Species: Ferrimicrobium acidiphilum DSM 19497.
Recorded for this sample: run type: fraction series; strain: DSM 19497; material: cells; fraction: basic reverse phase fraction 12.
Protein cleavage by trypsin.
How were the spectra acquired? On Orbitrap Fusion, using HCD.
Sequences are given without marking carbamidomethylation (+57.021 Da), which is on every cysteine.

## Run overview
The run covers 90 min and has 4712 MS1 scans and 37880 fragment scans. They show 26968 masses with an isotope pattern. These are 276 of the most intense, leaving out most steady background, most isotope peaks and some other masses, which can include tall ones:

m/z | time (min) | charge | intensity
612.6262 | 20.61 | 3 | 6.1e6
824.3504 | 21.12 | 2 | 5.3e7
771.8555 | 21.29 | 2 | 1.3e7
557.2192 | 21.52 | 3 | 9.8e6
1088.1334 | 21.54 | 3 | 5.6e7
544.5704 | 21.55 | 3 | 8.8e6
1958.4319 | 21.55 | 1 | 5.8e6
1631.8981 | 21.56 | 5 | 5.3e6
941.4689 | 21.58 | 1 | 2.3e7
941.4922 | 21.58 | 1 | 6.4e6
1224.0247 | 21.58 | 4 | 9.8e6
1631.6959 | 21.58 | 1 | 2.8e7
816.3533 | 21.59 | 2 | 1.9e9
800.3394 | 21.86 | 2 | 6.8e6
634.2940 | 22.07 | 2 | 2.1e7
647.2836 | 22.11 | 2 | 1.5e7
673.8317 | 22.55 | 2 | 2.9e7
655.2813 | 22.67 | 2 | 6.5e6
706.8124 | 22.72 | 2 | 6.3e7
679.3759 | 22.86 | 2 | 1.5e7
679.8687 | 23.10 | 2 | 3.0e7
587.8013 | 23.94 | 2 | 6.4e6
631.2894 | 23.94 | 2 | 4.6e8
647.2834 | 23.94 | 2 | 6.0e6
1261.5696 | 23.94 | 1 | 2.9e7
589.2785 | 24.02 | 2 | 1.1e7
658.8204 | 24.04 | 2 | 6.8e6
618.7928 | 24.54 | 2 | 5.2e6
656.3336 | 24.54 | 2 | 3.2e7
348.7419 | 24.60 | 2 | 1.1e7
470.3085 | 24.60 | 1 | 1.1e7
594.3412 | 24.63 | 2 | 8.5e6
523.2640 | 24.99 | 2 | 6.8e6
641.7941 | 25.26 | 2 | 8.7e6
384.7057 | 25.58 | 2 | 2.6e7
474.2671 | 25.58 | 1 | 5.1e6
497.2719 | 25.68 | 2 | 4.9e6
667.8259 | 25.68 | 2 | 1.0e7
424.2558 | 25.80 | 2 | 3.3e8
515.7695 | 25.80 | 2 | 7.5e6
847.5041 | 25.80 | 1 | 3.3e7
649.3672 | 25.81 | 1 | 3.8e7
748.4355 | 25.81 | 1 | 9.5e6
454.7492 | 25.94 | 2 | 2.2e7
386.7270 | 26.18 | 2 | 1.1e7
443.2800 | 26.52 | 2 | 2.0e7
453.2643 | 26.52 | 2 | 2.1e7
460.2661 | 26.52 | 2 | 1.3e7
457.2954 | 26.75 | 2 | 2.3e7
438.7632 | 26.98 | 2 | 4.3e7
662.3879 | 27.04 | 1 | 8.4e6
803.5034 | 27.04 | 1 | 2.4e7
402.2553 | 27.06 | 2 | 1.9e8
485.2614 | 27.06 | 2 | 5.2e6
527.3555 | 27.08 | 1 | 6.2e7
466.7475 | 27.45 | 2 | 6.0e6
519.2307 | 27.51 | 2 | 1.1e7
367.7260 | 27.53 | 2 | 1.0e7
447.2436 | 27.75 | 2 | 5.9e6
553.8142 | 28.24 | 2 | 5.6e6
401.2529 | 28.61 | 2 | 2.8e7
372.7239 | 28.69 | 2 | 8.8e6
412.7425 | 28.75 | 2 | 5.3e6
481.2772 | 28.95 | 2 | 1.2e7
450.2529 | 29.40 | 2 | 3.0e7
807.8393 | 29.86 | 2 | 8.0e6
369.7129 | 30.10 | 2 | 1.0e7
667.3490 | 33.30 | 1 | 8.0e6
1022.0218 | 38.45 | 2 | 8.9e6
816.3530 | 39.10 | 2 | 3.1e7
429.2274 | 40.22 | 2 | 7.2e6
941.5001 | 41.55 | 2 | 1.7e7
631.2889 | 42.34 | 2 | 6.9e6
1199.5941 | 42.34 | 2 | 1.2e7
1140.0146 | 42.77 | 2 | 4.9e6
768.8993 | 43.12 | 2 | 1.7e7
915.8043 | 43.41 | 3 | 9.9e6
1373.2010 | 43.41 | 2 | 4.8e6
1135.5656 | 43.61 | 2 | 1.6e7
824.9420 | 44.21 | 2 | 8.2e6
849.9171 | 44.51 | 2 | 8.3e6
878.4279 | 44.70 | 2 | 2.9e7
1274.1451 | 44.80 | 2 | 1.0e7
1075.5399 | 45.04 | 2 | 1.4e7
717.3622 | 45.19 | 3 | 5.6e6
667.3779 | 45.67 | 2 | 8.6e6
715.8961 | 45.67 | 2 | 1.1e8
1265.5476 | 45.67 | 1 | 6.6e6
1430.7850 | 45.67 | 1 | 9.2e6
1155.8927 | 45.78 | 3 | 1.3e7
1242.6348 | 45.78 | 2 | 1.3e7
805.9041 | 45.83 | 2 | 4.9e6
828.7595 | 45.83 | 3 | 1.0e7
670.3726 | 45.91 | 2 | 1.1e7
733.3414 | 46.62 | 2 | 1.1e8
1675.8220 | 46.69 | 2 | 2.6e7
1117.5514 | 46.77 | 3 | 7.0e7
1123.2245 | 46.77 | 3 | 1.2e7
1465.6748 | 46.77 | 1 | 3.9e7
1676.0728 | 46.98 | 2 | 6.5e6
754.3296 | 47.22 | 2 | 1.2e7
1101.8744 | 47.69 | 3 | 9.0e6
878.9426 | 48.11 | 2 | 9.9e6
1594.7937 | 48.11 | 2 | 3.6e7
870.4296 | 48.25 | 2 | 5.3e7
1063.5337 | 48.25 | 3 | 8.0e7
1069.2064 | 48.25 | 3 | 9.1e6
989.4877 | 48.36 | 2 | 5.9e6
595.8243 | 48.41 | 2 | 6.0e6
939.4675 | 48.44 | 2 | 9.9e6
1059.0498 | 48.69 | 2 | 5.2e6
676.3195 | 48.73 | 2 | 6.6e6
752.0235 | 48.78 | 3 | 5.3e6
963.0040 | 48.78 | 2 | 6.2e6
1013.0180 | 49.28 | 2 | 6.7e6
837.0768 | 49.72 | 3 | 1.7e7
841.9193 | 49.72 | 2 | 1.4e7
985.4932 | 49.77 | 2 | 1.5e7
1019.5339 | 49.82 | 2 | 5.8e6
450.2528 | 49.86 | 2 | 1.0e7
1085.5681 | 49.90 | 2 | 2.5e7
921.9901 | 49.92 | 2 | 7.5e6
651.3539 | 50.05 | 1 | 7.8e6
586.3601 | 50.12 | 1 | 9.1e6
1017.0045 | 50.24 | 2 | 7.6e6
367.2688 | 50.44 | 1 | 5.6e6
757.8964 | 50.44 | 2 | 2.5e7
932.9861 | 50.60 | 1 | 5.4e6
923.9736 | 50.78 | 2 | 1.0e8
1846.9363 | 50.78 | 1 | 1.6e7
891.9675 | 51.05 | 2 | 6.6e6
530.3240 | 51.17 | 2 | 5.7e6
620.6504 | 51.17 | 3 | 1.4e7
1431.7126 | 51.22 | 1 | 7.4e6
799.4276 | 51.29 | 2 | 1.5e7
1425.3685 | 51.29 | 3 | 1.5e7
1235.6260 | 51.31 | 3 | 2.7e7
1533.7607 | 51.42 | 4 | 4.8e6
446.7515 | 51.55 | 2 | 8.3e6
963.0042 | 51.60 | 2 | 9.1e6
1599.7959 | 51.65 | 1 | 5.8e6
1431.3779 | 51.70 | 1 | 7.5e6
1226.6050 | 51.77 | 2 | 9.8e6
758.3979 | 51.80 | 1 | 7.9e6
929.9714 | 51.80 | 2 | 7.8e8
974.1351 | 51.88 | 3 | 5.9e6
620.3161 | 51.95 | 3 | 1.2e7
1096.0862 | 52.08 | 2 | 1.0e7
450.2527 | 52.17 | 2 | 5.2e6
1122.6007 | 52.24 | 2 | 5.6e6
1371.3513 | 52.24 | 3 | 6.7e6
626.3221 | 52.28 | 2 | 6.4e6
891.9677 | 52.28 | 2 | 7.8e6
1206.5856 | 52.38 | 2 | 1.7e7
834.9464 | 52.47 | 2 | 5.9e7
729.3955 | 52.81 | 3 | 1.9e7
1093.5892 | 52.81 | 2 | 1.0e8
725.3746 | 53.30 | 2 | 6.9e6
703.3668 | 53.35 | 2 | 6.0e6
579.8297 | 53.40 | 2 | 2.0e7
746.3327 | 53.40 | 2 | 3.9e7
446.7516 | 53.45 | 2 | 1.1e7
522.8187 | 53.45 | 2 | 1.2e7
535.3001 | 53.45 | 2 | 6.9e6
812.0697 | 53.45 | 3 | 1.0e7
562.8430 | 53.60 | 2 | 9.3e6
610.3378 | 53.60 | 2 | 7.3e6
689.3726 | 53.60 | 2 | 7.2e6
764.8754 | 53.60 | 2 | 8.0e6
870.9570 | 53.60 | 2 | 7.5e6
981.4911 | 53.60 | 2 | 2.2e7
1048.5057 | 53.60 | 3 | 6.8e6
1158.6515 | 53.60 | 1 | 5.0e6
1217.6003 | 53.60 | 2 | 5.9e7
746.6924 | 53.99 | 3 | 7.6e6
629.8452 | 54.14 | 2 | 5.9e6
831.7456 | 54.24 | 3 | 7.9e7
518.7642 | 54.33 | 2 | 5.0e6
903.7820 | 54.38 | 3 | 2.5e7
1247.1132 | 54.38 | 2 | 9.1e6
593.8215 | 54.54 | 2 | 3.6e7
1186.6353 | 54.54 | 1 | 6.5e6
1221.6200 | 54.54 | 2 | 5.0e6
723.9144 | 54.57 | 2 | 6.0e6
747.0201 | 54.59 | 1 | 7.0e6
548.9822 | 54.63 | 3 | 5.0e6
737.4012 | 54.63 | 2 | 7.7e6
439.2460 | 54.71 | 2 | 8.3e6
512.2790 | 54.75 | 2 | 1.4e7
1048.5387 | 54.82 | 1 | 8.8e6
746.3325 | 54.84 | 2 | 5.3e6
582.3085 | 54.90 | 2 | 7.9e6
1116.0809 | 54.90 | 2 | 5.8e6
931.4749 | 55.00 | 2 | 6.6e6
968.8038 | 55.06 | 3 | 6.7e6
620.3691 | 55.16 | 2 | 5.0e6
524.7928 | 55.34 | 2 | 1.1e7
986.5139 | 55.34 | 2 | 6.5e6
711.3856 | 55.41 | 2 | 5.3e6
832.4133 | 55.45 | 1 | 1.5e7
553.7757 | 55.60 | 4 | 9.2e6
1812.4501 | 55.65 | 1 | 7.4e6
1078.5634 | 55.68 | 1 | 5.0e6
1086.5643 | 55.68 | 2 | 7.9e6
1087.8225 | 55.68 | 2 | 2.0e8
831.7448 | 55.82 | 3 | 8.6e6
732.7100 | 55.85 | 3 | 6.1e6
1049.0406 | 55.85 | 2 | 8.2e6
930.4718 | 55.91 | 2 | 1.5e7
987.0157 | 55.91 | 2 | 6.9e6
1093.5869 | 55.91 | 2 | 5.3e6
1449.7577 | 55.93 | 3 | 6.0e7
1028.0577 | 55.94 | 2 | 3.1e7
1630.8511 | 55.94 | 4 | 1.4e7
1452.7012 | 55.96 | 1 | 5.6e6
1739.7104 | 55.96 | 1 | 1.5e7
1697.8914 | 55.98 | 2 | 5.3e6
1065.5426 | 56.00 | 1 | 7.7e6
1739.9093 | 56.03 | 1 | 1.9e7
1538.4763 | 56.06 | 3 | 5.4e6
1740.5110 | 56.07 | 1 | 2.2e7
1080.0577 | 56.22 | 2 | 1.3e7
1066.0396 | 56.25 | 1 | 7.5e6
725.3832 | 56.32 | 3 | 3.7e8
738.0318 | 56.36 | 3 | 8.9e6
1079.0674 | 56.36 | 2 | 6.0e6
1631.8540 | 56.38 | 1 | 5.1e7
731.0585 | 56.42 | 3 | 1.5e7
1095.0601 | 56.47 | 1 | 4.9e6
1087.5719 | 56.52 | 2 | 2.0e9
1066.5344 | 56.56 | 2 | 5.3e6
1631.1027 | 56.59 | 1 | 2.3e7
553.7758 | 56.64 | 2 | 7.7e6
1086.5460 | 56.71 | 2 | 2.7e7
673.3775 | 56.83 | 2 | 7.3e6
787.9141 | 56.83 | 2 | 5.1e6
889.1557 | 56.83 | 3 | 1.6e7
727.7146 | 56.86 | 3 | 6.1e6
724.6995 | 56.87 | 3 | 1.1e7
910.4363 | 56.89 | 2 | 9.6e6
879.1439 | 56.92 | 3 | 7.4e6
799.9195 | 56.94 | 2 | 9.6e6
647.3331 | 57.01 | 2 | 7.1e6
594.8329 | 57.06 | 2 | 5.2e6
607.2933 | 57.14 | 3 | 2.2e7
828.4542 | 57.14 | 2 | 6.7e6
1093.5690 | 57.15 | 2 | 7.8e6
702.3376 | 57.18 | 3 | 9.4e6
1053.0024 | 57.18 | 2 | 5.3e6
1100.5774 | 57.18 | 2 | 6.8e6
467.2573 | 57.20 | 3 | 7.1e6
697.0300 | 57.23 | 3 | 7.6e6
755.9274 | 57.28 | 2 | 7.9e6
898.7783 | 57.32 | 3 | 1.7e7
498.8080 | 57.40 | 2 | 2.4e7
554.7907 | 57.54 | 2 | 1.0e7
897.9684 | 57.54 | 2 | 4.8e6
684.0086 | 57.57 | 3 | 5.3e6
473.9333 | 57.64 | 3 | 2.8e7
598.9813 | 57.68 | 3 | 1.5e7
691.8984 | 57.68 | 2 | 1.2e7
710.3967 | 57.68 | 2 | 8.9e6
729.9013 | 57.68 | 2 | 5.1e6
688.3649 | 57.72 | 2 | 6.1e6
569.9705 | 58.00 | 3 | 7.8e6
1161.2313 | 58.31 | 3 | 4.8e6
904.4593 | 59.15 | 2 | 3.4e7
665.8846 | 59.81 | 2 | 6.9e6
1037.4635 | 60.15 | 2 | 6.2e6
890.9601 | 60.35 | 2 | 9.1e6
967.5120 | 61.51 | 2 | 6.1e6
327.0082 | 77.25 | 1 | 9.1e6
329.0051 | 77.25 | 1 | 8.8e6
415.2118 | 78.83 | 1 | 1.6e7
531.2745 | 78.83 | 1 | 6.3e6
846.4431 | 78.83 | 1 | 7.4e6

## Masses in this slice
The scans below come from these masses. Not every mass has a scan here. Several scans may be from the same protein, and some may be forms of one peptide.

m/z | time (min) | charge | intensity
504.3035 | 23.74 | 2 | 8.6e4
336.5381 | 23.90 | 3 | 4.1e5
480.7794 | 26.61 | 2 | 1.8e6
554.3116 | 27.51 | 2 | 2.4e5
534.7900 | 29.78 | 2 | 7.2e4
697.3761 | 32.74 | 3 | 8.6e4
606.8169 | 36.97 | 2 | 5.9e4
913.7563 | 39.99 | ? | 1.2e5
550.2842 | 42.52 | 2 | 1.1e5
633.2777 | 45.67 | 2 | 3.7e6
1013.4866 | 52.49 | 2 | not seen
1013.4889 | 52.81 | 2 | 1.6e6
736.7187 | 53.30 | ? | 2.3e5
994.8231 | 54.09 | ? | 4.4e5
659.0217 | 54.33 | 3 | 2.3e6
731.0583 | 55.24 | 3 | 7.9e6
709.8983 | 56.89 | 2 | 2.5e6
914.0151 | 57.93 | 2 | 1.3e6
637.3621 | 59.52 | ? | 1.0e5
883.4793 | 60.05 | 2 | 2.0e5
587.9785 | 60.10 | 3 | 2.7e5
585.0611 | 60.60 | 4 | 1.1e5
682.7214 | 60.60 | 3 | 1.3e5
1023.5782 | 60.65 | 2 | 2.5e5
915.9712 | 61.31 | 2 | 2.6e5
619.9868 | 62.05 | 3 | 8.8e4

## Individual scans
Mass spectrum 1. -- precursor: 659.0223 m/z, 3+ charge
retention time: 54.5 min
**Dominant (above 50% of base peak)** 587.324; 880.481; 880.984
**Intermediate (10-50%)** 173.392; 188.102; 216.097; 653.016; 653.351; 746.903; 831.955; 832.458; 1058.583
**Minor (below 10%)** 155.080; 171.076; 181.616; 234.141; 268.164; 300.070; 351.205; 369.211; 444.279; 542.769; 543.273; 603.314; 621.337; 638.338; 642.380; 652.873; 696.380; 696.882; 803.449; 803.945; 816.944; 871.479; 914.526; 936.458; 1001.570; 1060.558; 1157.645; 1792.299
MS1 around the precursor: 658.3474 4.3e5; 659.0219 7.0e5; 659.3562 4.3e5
Match: NTPGITSFVGSGSKPTPLSK
Assignment confidence: confident
Lower-ranked matches: none found
From: Transcription termination/antitermination protein NusG (nusG, A0A0D8FWQ0)
Annotation: {"880.984": "y18 2+ iso1", "587.324": "y18 3+", "880.481": "y18 2+", "653.351": "precursor-NH3 3+", "746.903": "y15 2+", "832.458": "y17 2+ iso1", "188.102": "a2", "216.097": "b2", "1058.583": "y11", "831.955": "y17 2+", "653.016": "precursor-H2O 3+", "642.380": "y6", "871.479": "y18-H2O 2+", "1157.645": "y12", "268.164": "internal PGI", "652.873": "y13 2+", "803.945": "y16 2+ iso1", "914.526": "y9", "696.380": "y14 2+", "603.314": "internal PGITSF", "803.449": "y16 2+", "369.211": "internal TPGI", "1001.570": "y10", "444.279": "y4", "155.080": "internal PG", "234.141": "y2"}

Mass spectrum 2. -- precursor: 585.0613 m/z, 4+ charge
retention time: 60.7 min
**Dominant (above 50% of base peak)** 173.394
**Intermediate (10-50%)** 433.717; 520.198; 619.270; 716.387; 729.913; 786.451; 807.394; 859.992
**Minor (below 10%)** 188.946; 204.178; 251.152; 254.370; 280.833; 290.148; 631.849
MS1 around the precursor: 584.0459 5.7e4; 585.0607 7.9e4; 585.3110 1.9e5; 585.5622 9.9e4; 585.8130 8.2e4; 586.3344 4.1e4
Match: IHALAGDEVSLRPVLFVDDDR
Assignment confidence: probable
Lower-ranked matches: none found
From: Large ribosomal subunit protein bL21 (rplU, A0A0D8FXW6)
Annotation: {"716.387": "y12 2+", "786.451": "b15 2+", "520.198": "y4", "729.913": "b14 2+", "619.270": "y5", "807.394": "b8", "859.992": "b16 2+", "290.148": "y2", "631.849": "b12 2+", "251.152": "b2"}

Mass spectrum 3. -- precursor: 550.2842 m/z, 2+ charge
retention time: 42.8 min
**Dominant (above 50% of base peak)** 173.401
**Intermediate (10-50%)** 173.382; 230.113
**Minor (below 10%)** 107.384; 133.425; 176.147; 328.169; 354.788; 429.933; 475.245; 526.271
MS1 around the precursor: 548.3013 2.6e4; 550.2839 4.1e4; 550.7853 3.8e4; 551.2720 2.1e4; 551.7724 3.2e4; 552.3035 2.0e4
Match: VFPMVPAGAPN
Assignment confidence: likely
Lower-ranked matches: none found
From: Acetolactate synthase (ilvB1, A0A0D8FW45), if the peptide is right
Annotation: {"230.113": "y2", "526.271": "y6", "328.169": "internal PMV", "475.245": "b4"}

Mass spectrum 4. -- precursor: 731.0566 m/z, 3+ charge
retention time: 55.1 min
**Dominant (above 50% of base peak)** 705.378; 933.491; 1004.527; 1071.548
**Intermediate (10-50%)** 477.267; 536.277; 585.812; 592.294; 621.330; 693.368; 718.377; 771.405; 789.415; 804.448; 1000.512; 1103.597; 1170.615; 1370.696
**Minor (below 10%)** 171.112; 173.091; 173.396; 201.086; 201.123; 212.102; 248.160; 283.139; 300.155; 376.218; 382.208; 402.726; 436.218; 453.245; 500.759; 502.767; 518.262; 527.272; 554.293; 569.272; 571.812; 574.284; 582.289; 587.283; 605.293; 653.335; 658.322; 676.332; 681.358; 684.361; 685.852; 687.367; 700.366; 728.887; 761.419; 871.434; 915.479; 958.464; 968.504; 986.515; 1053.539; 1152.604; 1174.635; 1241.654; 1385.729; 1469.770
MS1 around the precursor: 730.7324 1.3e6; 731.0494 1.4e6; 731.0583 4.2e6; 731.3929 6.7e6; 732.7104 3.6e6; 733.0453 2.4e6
Match: HLPSSRSPAASVPSVLPMETK
Assignment confidence: possible
Lower-ranked matches: none found
From: Uncharacterized protein (FEAC_21930, A0A0D8FV20), if the peptide is right
Annotation: {"1004.527": "b10", "705.378": "y14-NH3 2+", "933.491": "b9", "1170.615": "y11-NH3", "585.812": "y11-NH3 2+", "718.377": "y6", "621.330": "y12-NH3 2+", "1241.654": "y12-NH3", "915.479": "b9-H2O", "700.366": "y6-H2O", "986.515": "b10-H2O", "728.887": "b15-NH3 2+", "587.283": "y5-H2O", "248.160": "y2", "605.293": "y5", "502.767": "b10 2+"}

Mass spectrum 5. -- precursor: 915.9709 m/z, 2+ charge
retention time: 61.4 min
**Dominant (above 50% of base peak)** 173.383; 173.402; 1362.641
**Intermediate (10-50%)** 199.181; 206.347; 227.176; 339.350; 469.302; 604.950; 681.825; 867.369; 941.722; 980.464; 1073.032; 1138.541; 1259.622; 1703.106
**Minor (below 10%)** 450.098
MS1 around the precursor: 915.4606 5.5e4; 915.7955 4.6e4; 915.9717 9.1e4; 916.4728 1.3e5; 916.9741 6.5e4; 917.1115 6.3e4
Match: LILEPGDLLDEVSMMR
Assignment confidence: probable
Lower-ranked matches: none found
From: GDP-mannose 4,6-dehydratase (gmd, A0A0D8FTD5)
Annotation: {"1362.641": "y12", "681.825": "y12 2+", "867.369": "y7", "227.176": "b2", "469.302": "b4", "199.181": "a2", "980.464": "y8"}

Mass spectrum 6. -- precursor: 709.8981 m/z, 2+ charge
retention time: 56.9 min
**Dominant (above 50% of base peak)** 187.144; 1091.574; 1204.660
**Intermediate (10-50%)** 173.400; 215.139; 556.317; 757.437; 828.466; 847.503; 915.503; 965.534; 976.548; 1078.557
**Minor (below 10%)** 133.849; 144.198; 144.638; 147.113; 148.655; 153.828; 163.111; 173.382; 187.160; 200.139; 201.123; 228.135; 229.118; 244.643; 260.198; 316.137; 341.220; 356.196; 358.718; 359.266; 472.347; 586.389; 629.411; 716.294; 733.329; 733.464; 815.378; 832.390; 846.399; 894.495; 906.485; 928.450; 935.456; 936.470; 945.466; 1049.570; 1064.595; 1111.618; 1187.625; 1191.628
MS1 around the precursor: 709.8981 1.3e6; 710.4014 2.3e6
Match: TIIDENFNLVIK
Assignment confidence: confident
Lower-ranked matches: none found
From: cysteine-S-conjugate beta-lyase (patB, A0A0D8FX10)
Annotation: {"187.144": "a2", "1204.660": "y10", "1091.574": "y9", "215.139": "b2", "976.548": "y8", "847.503": "y7", "733.464": "y6", "260.198": "y2", "228.135": "internal NL", "1187.625": "y10-NH3", "586.389": "y5", "359.266": "y3", "147.113": "y1", "472.347": "y4", "201.123": "internal ID-CO", "200.139": "internal NL-CO", "229.118": "internal ID", "358.718": "y6-NH3 2+"}
Looks chimeric with: VANAVAHPSIVWR/2 at m/z 710.40, with y6 757.437, y7 894.495, y8 965.534, y9 1064.595

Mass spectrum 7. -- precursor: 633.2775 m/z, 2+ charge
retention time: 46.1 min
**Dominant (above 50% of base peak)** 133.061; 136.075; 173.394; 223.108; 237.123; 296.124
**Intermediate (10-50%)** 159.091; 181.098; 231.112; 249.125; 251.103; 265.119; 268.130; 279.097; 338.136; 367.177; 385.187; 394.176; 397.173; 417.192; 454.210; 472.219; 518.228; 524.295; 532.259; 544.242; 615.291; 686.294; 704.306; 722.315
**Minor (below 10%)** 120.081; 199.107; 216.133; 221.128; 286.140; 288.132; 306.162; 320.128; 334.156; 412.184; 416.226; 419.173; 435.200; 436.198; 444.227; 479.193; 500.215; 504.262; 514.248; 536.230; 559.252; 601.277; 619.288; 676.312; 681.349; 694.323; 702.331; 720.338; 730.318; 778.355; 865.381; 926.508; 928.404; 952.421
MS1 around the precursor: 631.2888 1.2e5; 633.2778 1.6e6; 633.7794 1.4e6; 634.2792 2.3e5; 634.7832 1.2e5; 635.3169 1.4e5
Match: no confident match

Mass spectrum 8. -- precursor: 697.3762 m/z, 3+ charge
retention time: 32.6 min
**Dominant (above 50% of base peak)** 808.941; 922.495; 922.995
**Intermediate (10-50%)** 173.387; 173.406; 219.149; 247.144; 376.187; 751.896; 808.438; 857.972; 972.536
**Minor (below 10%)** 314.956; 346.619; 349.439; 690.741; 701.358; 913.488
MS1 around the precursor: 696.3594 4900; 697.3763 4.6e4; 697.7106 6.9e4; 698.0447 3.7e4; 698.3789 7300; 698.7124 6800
Match: FVEVLTLEDRGELGASQVK
Assignment confidence: probable
Lower-ranked matches: none found
From: Aspartyl/glutamyl-tRNA(Asn/Gln) amidotransferase subunit B (gatB, A0A0D8FYL8)
Annotation: {"922.995": "y17 2+ iso1", "922.495": "y17 2+", "808.941": "y15 2+ iso1", "808.438": "y15 2+", "751.896": "y14 2+", "219.149": "a2", "857.972": "y16 2+", "247.144": "b2", "376.187": "b3"}

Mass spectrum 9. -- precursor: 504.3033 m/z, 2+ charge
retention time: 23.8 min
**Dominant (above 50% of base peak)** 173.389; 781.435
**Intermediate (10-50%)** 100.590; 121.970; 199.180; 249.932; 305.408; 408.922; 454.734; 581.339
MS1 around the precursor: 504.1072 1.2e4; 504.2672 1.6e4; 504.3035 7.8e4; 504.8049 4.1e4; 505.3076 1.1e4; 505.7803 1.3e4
Match: LLAEHLGVR
Assignment confidence: possible
Lower-ranked matches: none found
From: NAD dependent epimerase/dehydratase family protein (FEAC_21240, A0A0D8FSM1), if the peptide is right
Annotation: {"781.435": "y7", "199.180": "a2"}

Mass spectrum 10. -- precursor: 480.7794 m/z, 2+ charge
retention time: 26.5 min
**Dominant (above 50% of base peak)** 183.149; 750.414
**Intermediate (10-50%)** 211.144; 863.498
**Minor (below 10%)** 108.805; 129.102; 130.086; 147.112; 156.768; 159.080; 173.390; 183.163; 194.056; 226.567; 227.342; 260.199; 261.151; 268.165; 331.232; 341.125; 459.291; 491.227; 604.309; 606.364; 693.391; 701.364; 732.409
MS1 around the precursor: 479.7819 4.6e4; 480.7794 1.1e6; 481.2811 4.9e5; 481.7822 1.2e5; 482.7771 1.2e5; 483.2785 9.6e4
Match: PIGSFQAIK
Assignment confidence: confident
Lower-ranked matches: none found
From: Acyl-CoA dehydrogenase (acdA1, A0A0D8FY89)
Annotation: {"750.414": "y7", "183.149": "a2", "863.498": "y8", "211.144": "b2", "147.112": "y1", "693.391": "y6", "701.364": "b7", "606.364": "y5", "732.409": "y7-H2O", "268.165": "b3", "331.232": "y3", "459.291": "y4", "260.199": "y2", "130.086": "y1-NH3", "129.102": "y1-H2O"}

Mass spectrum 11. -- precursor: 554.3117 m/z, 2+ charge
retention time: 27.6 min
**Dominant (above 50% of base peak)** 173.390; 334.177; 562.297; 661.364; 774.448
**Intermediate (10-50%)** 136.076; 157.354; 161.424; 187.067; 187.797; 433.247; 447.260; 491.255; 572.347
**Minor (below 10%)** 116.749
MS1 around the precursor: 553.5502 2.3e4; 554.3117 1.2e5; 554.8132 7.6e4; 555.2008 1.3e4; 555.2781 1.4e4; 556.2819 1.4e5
Match: LGYLVAASTGR
Assignment confidence: probable
Lower-ranked matches: none found
From: Acrylyl-CoA reductase AcuI (acuI, A0A0D8FSF4)
Annotation: {"562.297": "y6", "661.364": "y7", "774.448": "y8", "334.177": "b3", "136.076": "imm(Y)", "491.255": "y5", "447.260": "b4", "433.247": "internal GYLV"}

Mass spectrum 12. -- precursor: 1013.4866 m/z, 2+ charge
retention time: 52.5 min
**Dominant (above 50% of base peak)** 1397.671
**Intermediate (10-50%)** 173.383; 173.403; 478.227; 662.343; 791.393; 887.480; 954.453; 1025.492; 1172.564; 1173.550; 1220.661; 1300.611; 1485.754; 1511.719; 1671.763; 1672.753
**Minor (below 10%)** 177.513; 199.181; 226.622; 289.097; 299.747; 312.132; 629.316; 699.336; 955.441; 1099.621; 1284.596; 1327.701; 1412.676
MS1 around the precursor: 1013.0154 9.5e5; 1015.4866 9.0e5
Match: ILGACNPQFAYEALSTDR
Assignment confidence: confident
Lower-ranked matches: none found
From: DUF302 domain-containing protein (FEAC_00280, A0A0D8FYF0)
Annotation: {"1397.671": "y12", "1511.719": "y13", "1025.492": "y9", "1172.564": "y10", "954.453": "y8", "1672.753": "y14 iso1", "662.343": "y6", "478.227": "y4", "791.393": "y7", "1300.611": "y11", "1671.763": "y14", "289.097": "internal GAC", "699.336": "y12 2+", "629.316": "b6", "199.181": "a2"}

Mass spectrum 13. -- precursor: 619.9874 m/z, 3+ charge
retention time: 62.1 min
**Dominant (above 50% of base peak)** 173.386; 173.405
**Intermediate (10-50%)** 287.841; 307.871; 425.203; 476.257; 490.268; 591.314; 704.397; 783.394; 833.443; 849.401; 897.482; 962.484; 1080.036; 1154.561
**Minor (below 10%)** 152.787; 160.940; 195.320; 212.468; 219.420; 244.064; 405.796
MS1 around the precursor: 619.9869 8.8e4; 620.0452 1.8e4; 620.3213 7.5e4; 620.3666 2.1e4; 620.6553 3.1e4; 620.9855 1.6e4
Match: CPLPALMIEELTSIDR
Assignment confidence: probable
Lower-ranked matches: none found
From: Adenylosuccinate lyase (purB, A0A0D8FWF8)
Annotation: {"591.314": "y5", "1154.561": "b10", "704.397": "y6", "490.268": "y4", "962.484": "y8", "783.394": "b7", "833.443": "y7"}

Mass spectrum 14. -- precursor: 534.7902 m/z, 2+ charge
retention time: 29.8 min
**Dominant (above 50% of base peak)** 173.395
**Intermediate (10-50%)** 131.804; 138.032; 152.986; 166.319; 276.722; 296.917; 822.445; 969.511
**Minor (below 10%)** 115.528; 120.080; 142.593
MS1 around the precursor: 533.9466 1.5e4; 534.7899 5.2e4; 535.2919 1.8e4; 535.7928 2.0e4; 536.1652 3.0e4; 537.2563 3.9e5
Match: VFASQEIFK
Assignment confidence: likely
Lower-ranked matches: none found
From: Acyl-CoA dehydrogenase (mmgC5, A0A0D8FRJ7), if the peptide is right
Annotation: {"822.445": "y7", "969.511": "y8", "120.080": "imm(F)"}

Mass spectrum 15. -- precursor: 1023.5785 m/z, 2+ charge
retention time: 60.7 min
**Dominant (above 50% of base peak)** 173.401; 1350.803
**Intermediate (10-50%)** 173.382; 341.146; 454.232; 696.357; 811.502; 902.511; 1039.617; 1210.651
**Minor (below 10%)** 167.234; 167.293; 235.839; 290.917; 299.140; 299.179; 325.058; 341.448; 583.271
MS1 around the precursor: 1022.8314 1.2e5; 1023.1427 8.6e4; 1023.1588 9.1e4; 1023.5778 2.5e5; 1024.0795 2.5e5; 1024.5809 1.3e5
Match: IEPDQIPTLIDPVILDVR
Assignment confidence: probable
Lower-ranked matches: none found
From: 3-mercaptopyruvate sulfurtransferase (sseA, A0A0D8FQA2)
Annotation: {"1350.803": "y12", "696.357": "b6", "454.232": "internal PDQI", "902.511": "y16 2+", "811.502": "y7", "1039.617": "y9", "341.146": "internal PDQ", "583.271": "b5"}

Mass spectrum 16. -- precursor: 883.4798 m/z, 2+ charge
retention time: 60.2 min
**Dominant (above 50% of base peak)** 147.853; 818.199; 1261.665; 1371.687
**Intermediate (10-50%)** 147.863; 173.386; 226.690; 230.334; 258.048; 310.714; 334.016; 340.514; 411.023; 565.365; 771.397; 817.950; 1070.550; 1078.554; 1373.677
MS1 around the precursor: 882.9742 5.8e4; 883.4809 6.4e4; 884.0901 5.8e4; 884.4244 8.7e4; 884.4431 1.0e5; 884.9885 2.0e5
Match: LPIAGLMADLPAEELGR
Assignment confidence: probable
Lower-ranked matches: none found
From: Adenine deaminase (adeC, A0A0D8FTF0)
Annotation: {"1371.687": "y13", "1070.550": "y10", "771.397": "y7", "565.365": "b6"}

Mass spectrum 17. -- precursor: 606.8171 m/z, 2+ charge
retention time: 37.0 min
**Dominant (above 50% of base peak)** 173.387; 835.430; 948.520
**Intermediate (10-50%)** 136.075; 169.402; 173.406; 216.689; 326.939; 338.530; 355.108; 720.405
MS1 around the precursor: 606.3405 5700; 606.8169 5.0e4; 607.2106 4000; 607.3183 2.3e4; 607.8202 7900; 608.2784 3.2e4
Match: YTIDFDLVAR
Assignment confidence: probable
Lower-ranked matches: none found
From: cysteine-S-conjugate beta-lyase (patB, A0A0D8FX10)
Annotation: {"835.430": "y7", "948.520": "y8", "720.405": "y6", "136.075": "imm(Y)"}

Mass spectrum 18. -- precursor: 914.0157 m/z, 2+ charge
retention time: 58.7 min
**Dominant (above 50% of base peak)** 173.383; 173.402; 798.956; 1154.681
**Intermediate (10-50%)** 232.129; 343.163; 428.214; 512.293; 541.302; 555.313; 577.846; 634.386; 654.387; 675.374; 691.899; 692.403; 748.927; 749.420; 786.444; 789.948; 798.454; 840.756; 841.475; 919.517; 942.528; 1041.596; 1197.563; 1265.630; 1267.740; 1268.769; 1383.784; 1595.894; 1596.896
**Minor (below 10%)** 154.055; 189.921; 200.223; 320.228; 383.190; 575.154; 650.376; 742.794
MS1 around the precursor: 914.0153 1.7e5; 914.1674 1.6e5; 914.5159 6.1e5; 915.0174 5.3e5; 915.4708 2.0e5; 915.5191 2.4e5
Match: not identified

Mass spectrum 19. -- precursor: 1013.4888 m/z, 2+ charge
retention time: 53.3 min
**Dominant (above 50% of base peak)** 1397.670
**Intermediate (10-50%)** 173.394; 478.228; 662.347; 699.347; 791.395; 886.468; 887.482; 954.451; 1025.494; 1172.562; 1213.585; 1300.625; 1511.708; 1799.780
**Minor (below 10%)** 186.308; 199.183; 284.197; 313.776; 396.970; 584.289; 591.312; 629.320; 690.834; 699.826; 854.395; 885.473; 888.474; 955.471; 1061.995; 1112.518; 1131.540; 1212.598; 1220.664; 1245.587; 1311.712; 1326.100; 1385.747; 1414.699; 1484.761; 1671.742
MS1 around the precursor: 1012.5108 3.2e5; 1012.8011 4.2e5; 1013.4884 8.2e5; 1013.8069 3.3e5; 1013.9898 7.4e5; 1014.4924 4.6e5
The same precursor as scan 12. Shared peaks include scan 12's y8, y9, y10, y11, y12, y12 2+, y13 and y14.
Match: ILGACNPQFAYEALSTDR
Assignment confidence: confident
Lower-ranked matches: none found
From: DUF302 domain-containing protein (FEAC_00280, A0A0D8FYF0)
Annotation: {"1397.670": "y12", "1025.494": "y9", "1172.562": "y10", "1511.708": "y13", "954.451": "y8", "662.347": "y6", "699.347": "y12 2+", "791.395": "y7", "1300.625": "y11", "478.228": "y4", "1799.780": "y16", "591.312": "y5", "1671.742": "y14", "690.834": "y12-NH3 2+", "629.320": "b6", "284.197": "b3", "199.183": "a2"}

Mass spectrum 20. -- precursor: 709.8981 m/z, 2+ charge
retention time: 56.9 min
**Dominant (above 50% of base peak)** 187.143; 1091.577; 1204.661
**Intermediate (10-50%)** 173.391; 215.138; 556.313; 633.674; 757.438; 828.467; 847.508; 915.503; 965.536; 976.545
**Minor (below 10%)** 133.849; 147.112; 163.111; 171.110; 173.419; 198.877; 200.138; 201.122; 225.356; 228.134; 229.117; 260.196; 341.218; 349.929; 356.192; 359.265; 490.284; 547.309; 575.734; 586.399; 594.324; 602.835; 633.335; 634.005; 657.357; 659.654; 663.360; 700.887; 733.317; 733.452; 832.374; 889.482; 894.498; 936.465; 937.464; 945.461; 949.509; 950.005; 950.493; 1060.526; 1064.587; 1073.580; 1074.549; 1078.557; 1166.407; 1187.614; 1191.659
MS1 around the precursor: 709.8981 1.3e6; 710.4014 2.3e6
Same precursor as scan 6 and at about the same time. Recurring here: that scan's y2, y3, y5, y6, y7, y8, y9 and y10.
Match: TIIDENFNLVIK
Assignment confidence: confident
Lower-ranked matches: none found
From: cysteine-S-conjugate beta-lyase (patB, A0A0D8FX10)
Annotation: {"1204.661": "y10", "187.143": "a2", "1091.577": "y9", "215.138": "b2", "976.545": "y8", "847.508": "y7", "602.835": "y10 2+", "147.112": "y1", "733.452": "y6", "359.265": "y3", "594.324": "y10-NH3 2+", "700.887": "precursor-H2O 2+", "228.134": "internal NL", "1074.549": "y9-NH3", "200.138": "internal NL-CO", "260.196": "y2", "201.122": "internal ID-CO", "1060.526": "b9", "229.117": "internal ID", "1073.580": "y9-H2O", "1187.614": "y10-NH3", "586.399": "y5"}
Looks chimeric with: VANAVAHPSIVWR/2 at m/z 710.40, with b4 356.192, b7 663.360, y6 757.438, y7 894.498, y8 965.536

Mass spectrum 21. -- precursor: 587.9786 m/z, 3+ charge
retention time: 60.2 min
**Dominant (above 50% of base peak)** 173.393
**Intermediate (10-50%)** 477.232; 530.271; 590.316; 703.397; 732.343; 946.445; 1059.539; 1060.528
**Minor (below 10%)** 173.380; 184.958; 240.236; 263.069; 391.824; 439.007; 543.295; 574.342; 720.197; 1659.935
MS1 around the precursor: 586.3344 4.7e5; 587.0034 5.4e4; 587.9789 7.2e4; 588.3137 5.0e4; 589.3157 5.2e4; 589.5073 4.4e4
Match: FMRPAEVDLLIGDASK
Assignment confidence: probable
Lower-ranked matches: none found
From: GDP-mannose 4,6-dehydratase (gmd, A0A0D8FTD5)
Annotation: {"590.316": "y6", "477.232": "y5", "946.445": "b8", "1059.539": "b9", "530.271": "b9 2+", "703.397": "y7", "732.343": "b6"}

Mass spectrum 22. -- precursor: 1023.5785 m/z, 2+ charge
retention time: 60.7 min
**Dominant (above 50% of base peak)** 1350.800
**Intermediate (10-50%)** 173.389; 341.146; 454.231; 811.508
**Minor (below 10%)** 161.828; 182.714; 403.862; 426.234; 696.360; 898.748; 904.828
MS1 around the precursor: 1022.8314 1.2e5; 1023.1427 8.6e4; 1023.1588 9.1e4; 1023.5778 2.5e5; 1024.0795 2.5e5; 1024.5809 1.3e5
The same precursor as scan 15 and at about the same time. Shared peaks include scan 15's b6, y7 and y12.
Match: IEPDQIPTLIDPVILDVR
Assignment confidence: possible
Lower-ranked matches: none found
From: 3-mercaptopyruvate sulfurtransferase (sseA, A0A0D8FQA2), if the peptide is right
Annotation: {"1350.800": "y12", "341.146": "internal PDQ", "811.508": "y7", "454.231": "internal PDQI", "696.360": "b6"}

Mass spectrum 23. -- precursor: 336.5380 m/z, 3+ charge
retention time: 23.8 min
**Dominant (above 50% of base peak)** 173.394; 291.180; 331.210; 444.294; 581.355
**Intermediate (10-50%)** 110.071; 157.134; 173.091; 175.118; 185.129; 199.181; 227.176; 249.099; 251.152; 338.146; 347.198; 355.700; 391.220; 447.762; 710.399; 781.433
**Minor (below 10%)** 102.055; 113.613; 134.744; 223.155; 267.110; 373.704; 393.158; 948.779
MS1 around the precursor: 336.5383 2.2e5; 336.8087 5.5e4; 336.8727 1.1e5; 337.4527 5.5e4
Match: LLAEHLGVR
Assignment confidence: confident
Lower-ranked matches: none found
From: NAD dependent epimerase/dehydratase family protein (FEAC_21240, A0A0D8FSM1)
Annotation: {"444.294": "y4", "291.180": "y5 2+", "581.355": "y5", "331.210": "y3", "391.220": "y7 2+", "199.181": "a2", "110.071": "imm(H)", "710.399": "y6", "338.146": "internal AEH", "175.118": "y1", "447.762": "y8 2+", "781.433": "y7", "157.134": "internal LA-CO", "355.700": "y6 2+", "251.152": "internal HL", "185.129": "internal LA", "249.099": "internal EH-H2O", "227.176": "b2", "223.155": "internal HL-CO", "267.110": "internal EH", "102.055": "imm(E)"}

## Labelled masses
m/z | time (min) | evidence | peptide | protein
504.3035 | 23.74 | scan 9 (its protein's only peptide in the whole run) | LLAEHLGVR (uncertain) | NAD dependent epimerase/dehydratase family protein (A0A0D8FSM1), if the peptide is right (rests on one peptide)
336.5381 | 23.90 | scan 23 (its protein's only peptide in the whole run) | LLAEHLGVR | NAD dependent epimerase/dehydratase family protein (A0A0D8FSM1) (rests on one peptide)
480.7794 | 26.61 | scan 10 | PIGSFQAIK | acdA1
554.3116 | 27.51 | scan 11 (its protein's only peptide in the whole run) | LGYLVAASTGR | acuI (rests on one peptide)
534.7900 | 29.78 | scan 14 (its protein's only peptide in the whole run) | VFASQEIFK (uncertain) | mmgC5, if the peptide is right (rests on one peptide)
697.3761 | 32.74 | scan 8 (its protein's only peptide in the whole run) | FVEVLTLEDRGELGASQVK | gatB (rests on one peptide)
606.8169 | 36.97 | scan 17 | YTIDFDLVAR | patB
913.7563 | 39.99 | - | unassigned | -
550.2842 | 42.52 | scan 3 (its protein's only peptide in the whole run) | VFPMVPAGAPN (uncertain) | ilvB1, if the peptide is right (rests on one peptide)
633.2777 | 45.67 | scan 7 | unassigned | -
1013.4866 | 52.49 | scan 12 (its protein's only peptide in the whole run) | ILGACNPQFAYEALSTDR | DUF302 domain-containing protein (A0A0D8FYF0) (rests on one peptide)
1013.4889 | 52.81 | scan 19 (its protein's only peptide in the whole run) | ILGACNPQFAYEALSTDR | DUF302 domain-containing protein (A0A0D8FYF0) (rests on one peptide)
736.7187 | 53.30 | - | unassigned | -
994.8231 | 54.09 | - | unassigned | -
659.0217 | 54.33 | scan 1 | NTPGITSFVGSGSKPTPLSK | nusG
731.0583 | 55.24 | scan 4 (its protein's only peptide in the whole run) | HLPSSRSPAASVPSVLPMETK (only a guess) | Uncharacterized protein (A0A0D8FV20), if the peptide is right (rests on one peptide)
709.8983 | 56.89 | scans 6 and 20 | TIIDENFNLVIK | patB
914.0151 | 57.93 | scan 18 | unassigned | -
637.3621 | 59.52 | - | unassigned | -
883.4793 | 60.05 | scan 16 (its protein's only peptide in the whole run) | LPIAGLMADLPAEELGR | adeC (rests on one peptide)
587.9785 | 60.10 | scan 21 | FMRPAEVDLLIGDASK | gmd
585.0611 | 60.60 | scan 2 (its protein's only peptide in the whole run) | IHALAGDEVSLRPVLFVDDDR | rplU (rests on one peptide)
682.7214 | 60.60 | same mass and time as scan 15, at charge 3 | IEPDQIPTLIDPVILDVR | sseA
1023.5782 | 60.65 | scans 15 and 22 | IEPDQIPTLIDPVILDVR | sseA
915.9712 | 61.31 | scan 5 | LILEPGDLLDEVSMMR | gmd
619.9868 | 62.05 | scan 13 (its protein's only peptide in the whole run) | CPLPALMIEELTSIDR | purB (rests on one peptide)

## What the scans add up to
- Scans 5 and 21: 2 peptides of GDP-mannose 4,6-dehydratase (gmd, A0A0D8FTD5). These scans cover residues 52-67 and 276-291 of its 324 residues.
- Scans 6, 17 and 20: 2 peptides of cysteine-S-conjugate beta-lyase (patB, A0A0D8FX10). These scans cover residues 147-156 and 295-306 of its 389 residues.